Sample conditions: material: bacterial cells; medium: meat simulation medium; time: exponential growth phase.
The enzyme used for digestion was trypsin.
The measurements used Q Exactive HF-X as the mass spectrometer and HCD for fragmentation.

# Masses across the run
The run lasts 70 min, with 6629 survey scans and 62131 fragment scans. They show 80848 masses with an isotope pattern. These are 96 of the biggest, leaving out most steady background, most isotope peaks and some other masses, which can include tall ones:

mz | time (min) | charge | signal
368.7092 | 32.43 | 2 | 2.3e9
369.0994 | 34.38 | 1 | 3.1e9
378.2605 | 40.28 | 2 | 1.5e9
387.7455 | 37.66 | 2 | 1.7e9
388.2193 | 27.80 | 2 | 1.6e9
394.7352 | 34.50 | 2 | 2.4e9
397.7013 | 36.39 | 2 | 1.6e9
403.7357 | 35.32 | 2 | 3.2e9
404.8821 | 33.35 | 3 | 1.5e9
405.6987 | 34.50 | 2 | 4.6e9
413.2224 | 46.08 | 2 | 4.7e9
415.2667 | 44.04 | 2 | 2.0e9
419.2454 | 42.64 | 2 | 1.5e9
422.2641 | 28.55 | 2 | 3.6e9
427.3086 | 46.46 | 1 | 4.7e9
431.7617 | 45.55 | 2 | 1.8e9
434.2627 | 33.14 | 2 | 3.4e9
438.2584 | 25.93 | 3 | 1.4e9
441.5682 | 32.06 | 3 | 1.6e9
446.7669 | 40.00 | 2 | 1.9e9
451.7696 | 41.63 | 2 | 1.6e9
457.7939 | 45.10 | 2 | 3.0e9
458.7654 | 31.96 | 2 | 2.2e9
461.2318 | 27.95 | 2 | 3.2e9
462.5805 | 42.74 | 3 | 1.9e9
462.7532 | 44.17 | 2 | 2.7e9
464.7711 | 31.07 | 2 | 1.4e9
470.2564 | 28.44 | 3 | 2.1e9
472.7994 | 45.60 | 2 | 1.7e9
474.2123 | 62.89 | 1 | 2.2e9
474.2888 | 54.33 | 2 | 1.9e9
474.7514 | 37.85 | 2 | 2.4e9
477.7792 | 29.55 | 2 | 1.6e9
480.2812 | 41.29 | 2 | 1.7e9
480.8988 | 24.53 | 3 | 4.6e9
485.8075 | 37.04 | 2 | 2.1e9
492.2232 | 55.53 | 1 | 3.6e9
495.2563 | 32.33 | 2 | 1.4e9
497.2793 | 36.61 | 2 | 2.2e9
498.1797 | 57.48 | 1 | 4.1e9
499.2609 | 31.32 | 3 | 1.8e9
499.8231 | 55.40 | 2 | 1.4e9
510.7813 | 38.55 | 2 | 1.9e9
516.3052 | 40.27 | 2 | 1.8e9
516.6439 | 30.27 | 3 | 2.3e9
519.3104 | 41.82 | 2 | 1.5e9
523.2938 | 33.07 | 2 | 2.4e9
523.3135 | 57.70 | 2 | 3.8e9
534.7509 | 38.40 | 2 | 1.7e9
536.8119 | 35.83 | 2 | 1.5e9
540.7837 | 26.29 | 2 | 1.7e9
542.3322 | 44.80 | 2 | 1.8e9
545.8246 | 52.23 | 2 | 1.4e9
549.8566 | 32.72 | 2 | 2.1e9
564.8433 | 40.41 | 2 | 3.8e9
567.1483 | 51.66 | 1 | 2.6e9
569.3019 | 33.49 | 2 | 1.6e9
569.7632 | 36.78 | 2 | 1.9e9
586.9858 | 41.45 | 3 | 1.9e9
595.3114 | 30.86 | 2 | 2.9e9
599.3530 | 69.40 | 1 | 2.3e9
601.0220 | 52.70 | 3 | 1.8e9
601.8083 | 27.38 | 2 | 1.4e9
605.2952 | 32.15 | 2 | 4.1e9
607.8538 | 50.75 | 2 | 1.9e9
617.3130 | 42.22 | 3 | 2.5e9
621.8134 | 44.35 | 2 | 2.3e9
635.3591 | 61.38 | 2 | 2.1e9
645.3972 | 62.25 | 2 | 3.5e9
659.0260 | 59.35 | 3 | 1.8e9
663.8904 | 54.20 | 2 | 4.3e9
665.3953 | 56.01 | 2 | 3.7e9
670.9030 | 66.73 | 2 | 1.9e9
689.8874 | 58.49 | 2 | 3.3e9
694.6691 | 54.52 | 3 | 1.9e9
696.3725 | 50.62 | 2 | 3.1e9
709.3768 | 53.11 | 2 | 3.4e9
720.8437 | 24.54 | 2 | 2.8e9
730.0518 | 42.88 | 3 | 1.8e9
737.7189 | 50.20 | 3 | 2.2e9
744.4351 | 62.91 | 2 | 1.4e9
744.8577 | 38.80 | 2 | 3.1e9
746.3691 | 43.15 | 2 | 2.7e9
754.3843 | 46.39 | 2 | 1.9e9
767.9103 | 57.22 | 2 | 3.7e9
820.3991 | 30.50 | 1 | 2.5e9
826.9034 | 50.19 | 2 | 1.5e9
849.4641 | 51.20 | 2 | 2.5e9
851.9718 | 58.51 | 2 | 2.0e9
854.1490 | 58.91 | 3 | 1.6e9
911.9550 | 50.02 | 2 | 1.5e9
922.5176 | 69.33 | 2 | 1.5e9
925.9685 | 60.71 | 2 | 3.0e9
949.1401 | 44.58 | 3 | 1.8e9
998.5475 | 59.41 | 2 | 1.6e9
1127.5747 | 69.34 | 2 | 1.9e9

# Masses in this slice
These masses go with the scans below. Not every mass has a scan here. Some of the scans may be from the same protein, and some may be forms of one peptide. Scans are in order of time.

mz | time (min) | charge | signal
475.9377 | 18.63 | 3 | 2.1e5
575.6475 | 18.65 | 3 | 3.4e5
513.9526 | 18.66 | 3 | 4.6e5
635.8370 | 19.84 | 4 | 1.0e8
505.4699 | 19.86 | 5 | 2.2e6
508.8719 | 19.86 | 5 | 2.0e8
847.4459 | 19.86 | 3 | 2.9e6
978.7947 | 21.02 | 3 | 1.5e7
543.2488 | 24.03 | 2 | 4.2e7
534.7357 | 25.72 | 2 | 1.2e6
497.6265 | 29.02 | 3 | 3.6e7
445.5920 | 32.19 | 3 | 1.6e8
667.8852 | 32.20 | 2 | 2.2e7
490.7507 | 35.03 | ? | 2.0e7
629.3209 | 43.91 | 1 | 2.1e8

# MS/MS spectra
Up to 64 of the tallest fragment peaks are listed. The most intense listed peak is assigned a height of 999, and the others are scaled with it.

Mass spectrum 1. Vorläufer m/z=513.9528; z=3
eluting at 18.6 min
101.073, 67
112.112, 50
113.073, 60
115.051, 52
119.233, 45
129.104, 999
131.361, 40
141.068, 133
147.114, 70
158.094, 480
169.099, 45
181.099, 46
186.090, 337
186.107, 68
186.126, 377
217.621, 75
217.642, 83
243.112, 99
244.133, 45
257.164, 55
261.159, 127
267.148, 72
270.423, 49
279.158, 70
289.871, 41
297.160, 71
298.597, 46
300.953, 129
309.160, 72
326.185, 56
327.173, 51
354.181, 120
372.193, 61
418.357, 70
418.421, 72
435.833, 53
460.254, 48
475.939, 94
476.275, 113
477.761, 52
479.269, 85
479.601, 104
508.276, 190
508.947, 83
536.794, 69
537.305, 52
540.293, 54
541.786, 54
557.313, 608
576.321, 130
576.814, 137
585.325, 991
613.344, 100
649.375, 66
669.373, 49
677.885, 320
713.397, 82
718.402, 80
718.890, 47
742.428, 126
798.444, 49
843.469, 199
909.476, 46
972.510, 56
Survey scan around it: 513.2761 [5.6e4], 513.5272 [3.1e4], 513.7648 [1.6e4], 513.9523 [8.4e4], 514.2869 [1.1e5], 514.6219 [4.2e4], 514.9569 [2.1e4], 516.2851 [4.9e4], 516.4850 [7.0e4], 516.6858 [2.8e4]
Ions assigned: 101.073 = imm(Q), 129.104 = y1-H2O, 147.114 = y1, 158.094 = a2, 169.099 = internal PA, 186.090 = b2, 186.107 = b4(2+), 186.126 = internal GK, 243.112 = b3, 244.133 = y2-NH3, 257.164 = internal AGK, 261.159 = y2, 279.158 = y5(2+), 297.160 = internal PAQ, 354.181 = b4-NH3, 372.193 = y3-NH3, 460.254 = y4, 475.939 = y14(3+), 476.275 = y14(3+) isotope, 477.761 = y9-NH3(2+), 508.276 = precursor-NH3(3+), 536.794 = y10(2+), 540.293 = y5-NH3, 557.313 = y5, 576.321 = b12(2+), 576.814 = y11-NH3(2+), 585.325 = y11(2+), 649.375 = y12(2+), 669.373 = y13-NH3(2+), 677.885 = y13(2+), 713.397 = y14(2+), 742.428 = y7, 843.469 = y8
Possible sequences:
1) NAGKPTQTGKPAQNK	confident
From: Translation initiation factor IF-2 (infB, A0AAW9JZQ6)

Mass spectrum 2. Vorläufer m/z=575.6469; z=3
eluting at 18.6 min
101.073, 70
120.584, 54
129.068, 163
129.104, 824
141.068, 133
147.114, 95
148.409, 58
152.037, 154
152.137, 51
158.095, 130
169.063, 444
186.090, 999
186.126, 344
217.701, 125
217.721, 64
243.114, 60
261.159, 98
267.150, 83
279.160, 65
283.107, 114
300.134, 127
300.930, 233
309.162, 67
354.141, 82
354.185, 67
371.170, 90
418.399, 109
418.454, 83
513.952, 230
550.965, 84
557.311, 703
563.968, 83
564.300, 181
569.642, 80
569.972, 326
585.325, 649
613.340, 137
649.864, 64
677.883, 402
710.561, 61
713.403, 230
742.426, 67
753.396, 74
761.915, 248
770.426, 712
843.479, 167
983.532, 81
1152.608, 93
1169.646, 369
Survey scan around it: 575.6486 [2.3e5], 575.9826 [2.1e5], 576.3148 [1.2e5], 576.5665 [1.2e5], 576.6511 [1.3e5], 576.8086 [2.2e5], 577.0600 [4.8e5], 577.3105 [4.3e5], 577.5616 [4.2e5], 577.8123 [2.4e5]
Relative to scan 1, the neutral mass is about 185.08 Da heavier. The two peak together, so the shorter may have broken off the longer in the ion source. Recurring here: that scan's y2, y5, y5(2+), y7, y8, y11(2+), y13(2+) and y14(2+). Shifted by that mass: scan 1's b2 to 371.170 (b4 here).
Ions assigned: 101.073 = imm(Q), 129.068 = internal AG, 129.104 = y1-H2O, 147.114 = y1, 158.095 = a2, 169.063 = b2-NH3, 186.090 = b2, 186.126 = internal GK, 243.114 = internal QN, 261.159 = y2, 279.160 = y5(2+), 283.107 = b3-NH3, 300.134 = b3, 354.141 = b4-NH3, 371.170 = b4, 513.952 = y15(3+), 557.311 = y5, 569.642 = precursor-H2O(3+), 569.972 = precursor-NH3(3+), 585.325 = y11(2+), 613.340 = internal PTQTGK, 677.883 = y13(2+), 713.403 = y14(2+), 742.426 = y7, 761.915 = y15-NH3(2+), 770.426 = y15(2+), 843.479 = y8, 1152.608 = y11-NH3, 1169.646 = y11
Possible sequences:
1) GQNAGKPTQTGKPAQNK	confident
From: Translation initiation factor IF-2 (infB, A0AAW9JZQ6)

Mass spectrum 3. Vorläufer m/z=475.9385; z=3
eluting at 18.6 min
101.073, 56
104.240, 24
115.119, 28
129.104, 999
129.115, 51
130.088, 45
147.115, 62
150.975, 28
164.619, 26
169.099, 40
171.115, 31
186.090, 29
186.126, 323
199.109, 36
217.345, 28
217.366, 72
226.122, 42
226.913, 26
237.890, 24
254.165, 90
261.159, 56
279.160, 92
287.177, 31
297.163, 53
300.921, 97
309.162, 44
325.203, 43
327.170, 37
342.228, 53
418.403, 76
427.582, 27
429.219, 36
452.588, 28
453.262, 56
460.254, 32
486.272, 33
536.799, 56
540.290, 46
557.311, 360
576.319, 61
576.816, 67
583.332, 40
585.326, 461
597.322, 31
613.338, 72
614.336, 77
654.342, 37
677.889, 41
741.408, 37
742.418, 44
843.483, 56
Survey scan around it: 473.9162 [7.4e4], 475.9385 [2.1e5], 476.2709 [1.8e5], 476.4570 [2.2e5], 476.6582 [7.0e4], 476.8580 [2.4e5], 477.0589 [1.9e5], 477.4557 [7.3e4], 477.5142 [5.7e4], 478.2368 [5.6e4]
Relative to scan 1, the neutral mass is about 114.04 Da lighter. The two peak together, so the shorter may have broken off the longer in the ion source. Shared peaks include scan 1's y2, y4, y5, y5(2+), y8, y10(2+), y11(2+) and y13(2+).
Ions assigned: 101.073 = a2, 129.104 = y1-H2O, 130.088 = y1-NH3, 147.115 = y1, 169.099 = b4-NH3(2+), 261.159 = y2, 279.160 = y5(2+), 287.177 = internal TGK, 309.162 = internal PTQ-H2O, 327.170 = internal PTQ, 460.254 = y4, 486.272 = y9(2+), 536.799 = y10(2+), 540.290 = y5-NH3, 557.311 = y5, 576.319 = y11-H2O(2+), 576.816 = y11-NH3(2+), 583.332 = b6, 585.326 = y11(2+), 613.338 = internal PTQTGK, 677.889 = y13(2+), 741.408 = b8, 843.483 = y8
Possible sequences:
1) AGKPTQTGKPAQNK	confident
From: Translation initiation factor IF-2 (infB, A0AAW9JZQ6)

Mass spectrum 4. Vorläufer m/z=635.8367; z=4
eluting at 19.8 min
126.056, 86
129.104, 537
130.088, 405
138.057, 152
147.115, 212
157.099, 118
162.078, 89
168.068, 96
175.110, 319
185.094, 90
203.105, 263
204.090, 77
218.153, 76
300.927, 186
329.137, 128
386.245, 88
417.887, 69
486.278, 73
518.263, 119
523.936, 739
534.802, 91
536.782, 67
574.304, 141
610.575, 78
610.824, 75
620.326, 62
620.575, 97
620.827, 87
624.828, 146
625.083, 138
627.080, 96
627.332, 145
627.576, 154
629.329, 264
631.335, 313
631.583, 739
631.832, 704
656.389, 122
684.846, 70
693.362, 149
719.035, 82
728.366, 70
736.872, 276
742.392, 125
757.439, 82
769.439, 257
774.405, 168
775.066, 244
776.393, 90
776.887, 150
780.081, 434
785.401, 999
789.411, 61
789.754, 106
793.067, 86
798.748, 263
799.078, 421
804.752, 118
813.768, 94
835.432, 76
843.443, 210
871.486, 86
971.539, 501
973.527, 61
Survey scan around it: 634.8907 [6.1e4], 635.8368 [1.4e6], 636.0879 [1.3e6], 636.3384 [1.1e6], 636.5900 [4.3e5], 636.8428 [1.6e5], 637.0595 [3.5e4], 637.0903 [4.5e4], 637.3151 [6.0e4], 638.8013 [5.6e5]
Ions assigned: 129.104 = y1-H2O, 130.088 = y1-NH3, 147.115 = y1, 175.110 = a2, 185.094 = b2-H2O, 203.105 = b2, 218.153 = y2, 386.245 = y4, 486.278 = b9(2+), 523.936 = y15(3+), 534.802 = b10(2+), 536.782 = y10(2+), 574.304 = b5, 610.575 = y23(4+), 610.824 = y23(4+) isotope, 620.326 = y12-H2O(2+), 620.827 = y12-H2O(2+) isotope, 629.329 = y12(2+), 631.335 = precursor-H2O(4+), 631.583 = precursor-NH3(4+), 631.832 = precursor-NH3(4+) isotope, 656.389 = y6, 684.846 = y13-NH3(2+), 693.362 = y13(2+), 719.035 = b20(3+), 728.366 = y14-NH3(2+), 736.872 = y14(2+), 742.392 = b7, 757.439 = y7, 775.066 = b22(3+), 776.393 = y15-H2O(2+), 776.887 = y15-NH3(2+), 780.081 = y22(3+), 785.401 = y15(2+), 798.748 = b23(3+), 799.078 = b23(3+) isotope, 813.768 = y23(3+), 835.432 = b16(2+), 843.443 = b8, 871.486 = y8, 971.539 = b9
Possible sequences:
1) TTNTRPATKPSQGQSNNTNRPAAK	confident
From: Translation initiation factor IF-2 (infB, A0AAW9JZQ6)

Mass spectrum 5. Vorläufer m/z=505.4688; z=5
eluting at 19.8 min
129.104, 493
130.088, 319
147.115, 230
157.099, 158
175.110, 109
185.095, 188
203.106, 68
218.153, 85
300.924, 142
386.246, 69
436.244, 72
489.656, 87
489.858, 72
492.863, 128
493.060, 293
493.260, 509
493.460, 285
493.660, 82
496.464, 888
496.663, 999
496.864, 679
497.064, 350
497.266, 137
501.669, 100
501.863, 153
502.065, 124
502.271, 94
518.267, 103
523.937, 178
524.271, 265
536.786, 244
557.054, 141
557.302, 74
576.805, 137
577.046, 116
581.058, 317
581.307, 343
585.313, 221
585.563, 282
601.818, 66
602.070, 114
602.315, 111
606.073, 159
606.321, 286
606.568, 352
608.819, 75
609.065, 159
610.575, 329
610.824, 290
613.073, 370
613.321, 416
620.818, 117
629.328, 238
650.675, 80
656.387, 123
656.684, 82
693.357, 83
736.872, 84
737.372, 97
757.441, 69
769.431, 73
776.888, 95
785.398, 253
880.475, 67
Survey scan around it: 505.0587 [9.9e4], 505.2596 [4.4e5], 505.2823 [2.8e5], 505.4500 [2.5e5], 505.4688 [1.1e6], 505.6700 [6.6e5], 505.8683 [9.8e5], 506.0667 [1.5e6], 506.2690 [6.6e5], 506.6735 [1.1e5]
Ions assigned: no assignments
Possible sequences: unidentified

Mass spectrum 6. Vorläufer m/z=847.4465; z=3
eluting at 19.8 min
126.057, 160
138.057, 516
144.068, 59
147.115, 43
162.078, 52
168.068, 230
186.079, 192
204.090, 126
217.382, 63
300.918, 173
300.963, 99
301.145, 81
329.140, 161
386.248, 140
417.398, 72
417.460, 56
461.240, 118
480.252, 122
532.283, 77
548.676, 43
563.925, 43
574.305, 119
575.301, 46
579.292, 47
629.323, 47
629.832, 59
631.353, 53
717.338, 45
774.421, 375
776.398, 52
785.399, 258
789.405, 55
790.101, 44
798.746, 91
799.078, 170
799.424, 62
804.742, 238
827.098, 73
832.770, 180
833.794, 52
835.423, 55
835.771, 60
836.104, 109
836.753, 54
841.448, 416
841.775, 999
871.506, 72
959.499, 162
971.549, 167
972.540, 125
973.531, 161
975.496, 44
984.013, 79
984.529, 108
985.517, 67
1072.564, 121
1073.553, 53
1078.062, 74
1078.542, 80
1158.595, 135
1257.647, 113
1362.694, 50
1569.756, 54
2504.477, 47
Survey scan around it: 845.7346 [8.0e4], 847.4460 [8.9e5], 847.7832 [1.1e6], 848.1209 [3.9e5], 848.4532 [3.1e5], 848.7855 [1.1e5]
Same neutral mass as scan 4, in a different charge state and at about the same time. The peaks in common include that scan's b5, b9, b16(2+), y1, y4, y12(2+) and y15(2+).
Ions assigned: 147.115 = y1, 386.248 = y4, 574.305 = b5, 629.323 = y12(2+), 776.398 = y15-H2O(2+), 785.399 = y15(2+), 835.423 = b16(2+), 841.448 = precursor-H2O(3+), 841.775 = precursor-NH3(3+), 971.549 = b9, 975.496 = y19-NH3(2+), 984.013 = y19(2+), 985.517 = y9, 1072.564 = y10, 1078.062 = b20(2+), 1257.647 = y12, 1569.756 = y15
Possible sequences:
1) TTNTRPATKPSQGQSNNTNRPAAK	fairly confident
From: Translation initiation factor IF-2 (infB, A0AAW9JZQ6)

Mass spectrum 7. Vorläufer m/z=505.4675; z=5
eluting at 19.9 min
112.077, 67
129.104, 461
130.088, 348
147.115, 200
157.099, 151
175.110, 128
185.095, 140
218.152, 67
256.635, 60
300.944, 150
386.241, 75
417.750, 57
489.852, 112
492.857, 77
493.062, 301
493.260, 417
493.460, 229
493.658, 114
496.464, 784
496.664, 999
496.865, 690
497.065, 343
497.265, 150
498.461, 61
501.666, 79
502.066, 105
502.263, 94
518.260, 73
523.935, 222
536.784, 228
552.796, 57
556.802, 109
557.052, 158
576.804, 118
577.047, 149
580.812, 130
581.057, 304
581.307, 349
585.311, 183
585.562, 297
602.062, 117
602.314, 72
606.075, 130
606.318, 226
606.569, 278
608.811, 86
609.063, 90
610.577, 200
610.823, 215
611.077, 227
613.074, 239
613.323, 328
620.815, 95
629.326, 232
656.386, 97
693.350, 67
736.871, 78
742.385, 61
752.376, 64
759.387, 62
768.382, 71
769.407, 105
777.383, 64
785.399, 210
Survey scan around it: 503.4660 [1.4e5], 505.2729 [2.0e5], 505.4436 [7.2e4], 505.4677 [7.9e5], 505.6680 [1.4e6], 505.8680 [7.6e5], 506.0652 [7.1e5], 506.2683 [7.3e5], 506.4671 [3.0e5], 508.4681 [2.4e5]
Ions assigned: no assignments
Possible sequences: none found

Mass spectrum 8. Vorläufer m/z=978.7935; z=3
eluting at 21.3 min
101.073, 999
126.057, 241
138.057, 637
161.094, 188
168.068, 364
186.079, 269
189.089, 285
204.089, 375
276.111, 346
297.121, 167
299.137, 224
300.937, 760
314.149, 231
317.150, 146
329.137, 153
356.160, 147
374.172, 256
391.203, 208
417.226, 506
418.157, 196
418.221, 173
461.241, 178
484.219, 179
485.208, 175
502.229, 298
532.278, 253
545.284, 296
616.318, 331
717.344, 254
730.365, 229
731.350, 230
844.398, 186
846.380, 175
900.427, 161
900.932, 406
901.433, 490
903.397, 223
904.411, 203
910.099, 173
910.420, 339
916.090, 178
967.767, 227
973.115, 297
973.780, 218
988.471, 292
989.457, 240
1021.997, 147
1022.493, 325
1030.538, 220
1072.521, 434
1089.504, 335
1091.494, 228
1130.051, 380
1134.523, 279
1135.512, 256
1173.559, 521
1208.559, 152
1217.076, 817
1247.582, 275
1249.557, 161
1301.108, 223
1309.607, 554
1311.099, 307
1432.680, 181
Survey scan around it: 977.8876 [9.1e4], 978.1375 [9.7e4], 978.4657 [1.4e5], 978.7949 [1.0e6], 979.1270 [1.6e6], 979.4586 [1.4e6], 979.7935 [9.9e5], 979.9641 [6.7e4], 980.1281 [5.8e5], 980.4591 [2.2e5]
Ions assigned: 101.073 = imm(Q), 161.094 = a2, 189.089 = b2, 299.137 = b3-H2O, 314.149 = internal QGQ, 317.150 = b3, 356.160 = b4-H2O, 374.172 = b4, 417.226 = y4, 418.157 = internal QSSN[Deamidated], 484.219 = b5-H2O, 485.208 = b5-NH3, 502.229 = b5, 545.284 = y5, 616.318 = y6, 730.365 = y7, 844.398 = y8, 900.427 = y19(2+), 901.433 = y9, 916.090 = y28(3+), 973.115 = precursor-NH3(3+), 988.471 = y10, 1021.997 = y21(2+), 1022.493 = y21(2+) isotope, 1072.521 = y22(2+), 1089.504 = y11, 1130.051 = y23(2+), 1135.512 = b11, 1173.559 = y24(2+), 1208.559 = y25-NH3(2+), 1217.076 = y25(2+), 1247.582 = y13, 1301.108 = y27-NH3(2+), 1309.607 = y27(2+), 1432.680 = y15
Possible sequences:
1) TSQGQSSN[Deamidated]TSRPAAQGQGTTSGNNAQGANR	confident
From: Translation initiation factor IF-2 (infB, A0AAW9JZQ6)

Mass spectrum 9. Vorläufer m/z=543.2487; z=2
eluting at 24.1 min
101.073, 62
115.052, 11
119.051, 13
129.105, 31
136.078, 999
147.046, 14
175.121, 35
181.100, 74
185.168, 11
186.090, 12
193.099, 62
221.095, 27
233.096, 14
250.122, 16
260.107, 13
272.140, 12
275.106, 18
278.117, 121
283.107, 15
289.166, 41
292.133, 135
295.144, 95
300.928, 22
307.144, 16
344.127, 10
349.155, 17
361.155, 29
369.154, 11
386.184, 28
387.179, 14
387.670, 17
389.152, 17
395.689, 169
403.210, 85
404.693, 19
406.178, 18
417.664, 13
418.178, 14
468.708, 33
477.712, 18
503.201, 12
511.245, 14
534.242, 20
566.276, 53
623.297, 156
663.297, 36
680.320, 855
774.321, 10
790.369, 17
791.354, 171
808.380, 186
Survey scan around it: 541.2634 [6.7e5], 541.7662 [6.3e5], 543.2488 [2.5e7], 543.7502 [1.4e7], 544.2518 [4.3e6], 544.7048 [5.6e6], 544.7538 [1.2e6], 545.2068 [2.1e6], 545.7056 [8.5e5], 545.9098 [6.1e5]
Ions assigned: 101.073 = imm(Q), 115.052 = b2, 136.078 = imm(Y), 175.121 = y1, 186.090 = internal QG, 193.099 = internal GY-CO, 221.095 = internal GY, 250.122 = a3, 260.107 = b3-H2O, 272.140 = y2-NH3, 278.117 = b3, 289.166 = y2, 292.133 = internal YQ, 349.155 = internal GYQ, 386.184 = y3-NH3, 389.152 = b4-NH3, 403.210 = y3, 404.693 = y7(2+), 406.178 = b4, 477.712 = y8-NH3(2+), 534.242 = precursor-H2O(2+), 566.276 = y4, 623.297 = y5, 663.297 = y6-NH3, 680.320 = y6, 791.354 = y7-NH3, 808.380 = y7
Possible sequences:
1) GGYQGGYNNR	confident
From: Translation initiation factor IF-2 (infB, A0AAW9JZQ6)

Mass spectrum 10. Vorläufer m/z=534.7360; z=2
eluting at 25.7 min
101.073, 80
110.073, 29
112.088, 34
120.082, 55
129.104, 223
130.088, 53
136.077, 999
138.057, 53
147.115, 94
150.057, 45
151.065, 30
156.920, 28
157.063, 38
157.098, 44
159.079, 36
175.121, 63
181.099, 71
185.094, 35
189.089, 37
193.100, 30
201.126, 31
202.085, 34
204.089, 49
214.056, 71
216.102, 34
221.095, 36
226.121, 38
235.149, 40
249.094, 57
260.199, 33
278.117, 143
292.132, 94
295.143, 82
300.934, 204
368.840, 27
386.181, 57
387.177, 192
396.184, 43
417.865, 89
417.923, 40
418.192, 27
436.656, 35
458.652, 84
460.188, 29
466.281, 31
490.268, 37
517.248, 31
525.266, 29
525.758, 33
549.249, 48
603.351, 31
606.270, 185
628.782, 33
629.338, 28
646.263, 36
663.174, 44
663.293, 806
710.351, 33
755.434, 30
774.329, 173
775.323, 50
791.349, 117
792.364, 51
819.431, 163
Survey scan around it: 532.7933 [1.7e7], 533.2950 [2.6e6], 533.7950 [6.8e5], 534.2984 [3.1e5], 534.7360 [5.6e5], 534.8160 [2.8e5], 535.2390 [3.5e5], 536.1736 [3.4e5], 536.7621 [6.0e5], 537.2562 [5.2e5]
Ions assigned: 101.073 = imm(Q), 112.088 = imm(R-NH3), 136.077 = imm(Y), 175.121 = y1, 193.100 = internal GY-CO, 221.095 = internal GY, 278.117 = b3, 292.132 = internal YQ, 386.181 = y3, 396.184 = y7(2+), 549.249 = y4, 606.270 = y5, 646.263 = y6-NH3, 663.293 = y6, 774.329 = y7-NH3, 791.349 = y7
Possible sequences:
1) GGYQGGYN[Ammonia-loss]NR	doubtful
2) GGYQGGYNN[Ammonia-loss]R	doubtful
From: Translation initiation factor IF-2 (infB, A0AAW9JZQ6), if the peptide is right

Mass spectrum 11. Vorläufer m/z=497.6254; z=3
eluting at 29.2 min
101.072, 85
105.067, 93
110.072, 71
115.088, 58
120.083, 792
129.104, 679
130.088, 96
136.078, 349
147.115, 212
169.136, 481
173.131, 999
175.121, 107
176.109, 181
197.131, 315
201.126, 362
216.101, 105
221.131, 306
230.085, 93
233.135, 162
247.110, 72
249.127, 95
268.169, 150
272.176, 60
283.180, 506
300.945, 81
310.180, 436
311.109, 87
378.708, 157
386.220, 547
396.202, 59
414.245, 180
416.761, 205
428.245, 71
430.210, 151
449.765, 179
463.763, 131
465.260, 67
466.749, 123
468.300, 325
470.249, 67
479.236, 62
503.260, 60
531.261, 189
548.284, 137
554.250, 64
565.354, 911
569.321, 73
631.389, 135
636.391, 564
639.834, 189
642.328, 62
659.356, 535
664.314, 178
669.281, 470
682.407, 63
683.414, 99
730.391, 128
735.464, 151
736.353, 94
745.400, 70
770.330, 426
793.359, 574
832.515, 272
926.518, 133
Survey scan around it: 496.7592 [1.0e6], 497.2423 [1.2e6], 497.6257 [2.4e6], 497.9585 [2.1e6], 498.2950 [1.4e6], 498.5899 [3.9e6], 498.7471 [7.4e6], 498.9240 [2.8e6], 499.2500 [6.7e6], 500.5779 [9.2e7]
Ions assigned: 175.121 = y1, 268.169 = internal PVA, 272.176 = y2, 283.180 = y5(2+), 378.708 = b7(2+), 416.761 = y8(2+), 428.245 = b8(2+), 430.210 = b4, 463.763 = b9(2+), 468.300 = y4, 531.261 = b5, 565.354 = y5, 636.391 = y6, 642.328 = b6-NH3, 659.356 = b6, 735.464 = y7, 832.515 = y8, 926.518 = b9
Possible sequences:
1) RSGETKPVAPPVPR	confident
From: Translation initiation factor IF-2 (infB, A0AAW9JZQ6)

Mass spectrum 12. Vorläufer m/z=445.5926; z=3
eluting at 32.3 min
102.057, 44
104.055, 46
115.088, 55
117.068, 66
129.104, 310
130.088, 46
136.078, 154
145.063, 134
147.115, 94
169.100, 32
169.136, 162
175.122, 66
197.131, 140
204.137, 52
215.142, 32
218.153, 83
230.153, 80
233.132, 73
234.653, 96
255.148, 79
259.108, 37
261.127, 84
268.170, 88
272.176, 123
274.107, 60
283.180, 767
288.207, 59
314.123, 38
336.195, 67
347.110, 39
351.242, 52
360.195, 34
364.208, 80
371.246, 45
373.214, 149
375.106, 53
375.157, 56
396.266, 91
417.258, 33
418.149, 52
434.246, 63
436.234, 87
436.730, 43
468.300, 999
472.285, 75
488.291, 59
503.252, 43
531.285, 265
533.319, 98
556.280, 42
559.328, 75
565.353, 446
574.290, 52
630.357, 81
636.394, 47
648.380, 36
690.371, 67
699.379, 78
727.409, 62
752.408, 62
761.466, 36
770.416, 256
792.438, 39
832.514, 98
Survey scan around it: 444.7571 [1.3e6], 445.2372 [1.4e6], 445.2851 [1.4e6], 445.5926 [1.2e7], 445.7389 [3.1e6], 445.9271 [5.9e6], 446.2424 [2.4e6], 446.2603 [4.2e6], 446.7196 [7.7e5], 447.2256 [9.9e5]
Relative to scan 11, this peptide measures about 156.10 Da lighter. Shared peaks include scan 11's y1, y2, y4, y5, y5(2+), y6 and y8. Moved by the same mass: scan 11's b4 to 274.107 (b3 here), b5 to 375.157 (b4 here), b6 to 503.252 (b5 here), b9 to 770.416 (b8 here).
Ions assigned: 102.057 = imm(E), 117.068 = a2, 145.063 = b2, 169.100 = internal AP, 169.136 = internal PV-CO, 175.122 = y1, 197.131 = internal PV, 230.153 = internal TK, 234.653 = y4(2+), 255.148 = y2-NH3, 268.170 = internal PVA, 272.176 = y2, 274.107 = b3, 283.180 = y5(2+), 371.246 = y3, 375.157 = b4, 396.266 = internal KPVA, 468.300 = y4, 503.252 = b5, 565.353 = y5, 636.394 = y6, 699.379 = b7, 752.408 = b8-H2O, 770.416 = b8, 832.514 = y8
Possible sequences:
1) SGETKPVAPPVPR	confident
From: Translation initiation factor IF-2 (infB, A0AAW9JZQ6)

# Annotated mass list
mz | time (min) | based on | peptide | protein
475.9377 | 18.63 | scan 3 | AGKPTQTGKPAQNK | infB
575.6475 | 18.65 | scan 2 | GQNAGKPTQTGKPAQNK | infB
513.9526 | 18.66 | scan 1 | NAGKPTQTGKPAQNK | infB
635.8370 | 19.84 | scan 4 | TTNTRPATKPSQGQSNNTNRPAAK | infB
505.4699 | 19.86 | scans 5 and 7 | not assigned | -
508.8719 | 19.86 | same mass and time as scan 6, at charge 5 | TTNTRPATKPSQGQSNNTNRPAAK | infB
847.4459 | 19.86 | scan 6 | TTNTRPATKPSQGQSNNTNRPAAK | infB
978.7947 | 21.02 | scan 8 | TSQGQSSN[Deamidated]TSRPAAQGQGTTSGNNAQGANR | infB
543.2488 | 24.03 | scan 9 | GGYQGGYNNR | infB
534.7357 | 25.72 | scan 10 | GGYQGGYN[Ammonia-loss]NR (only a guess) | infB, if the peptide is right
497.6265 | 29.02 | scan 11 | RSGETKPVAPPVPR | infB
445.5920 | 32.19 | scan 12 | SGETKPVAPPVPR | infB
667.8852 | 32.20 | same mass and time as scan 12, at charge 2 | SGETKPVAPPVPR | infB
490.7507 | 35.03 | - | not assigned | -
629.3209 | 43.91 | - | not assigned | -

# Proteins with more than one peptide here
- Scans 1, 2, 3, 4, 6, 8, 9, 11 and 12: 8 peptides of Translation initiation factor IF-2 (infB, A0AAW9JZQ6). These scans cover residues 94-134, 165-194, 205-214 and 223-236 of its 825 residues. Scan 10 may belong here too.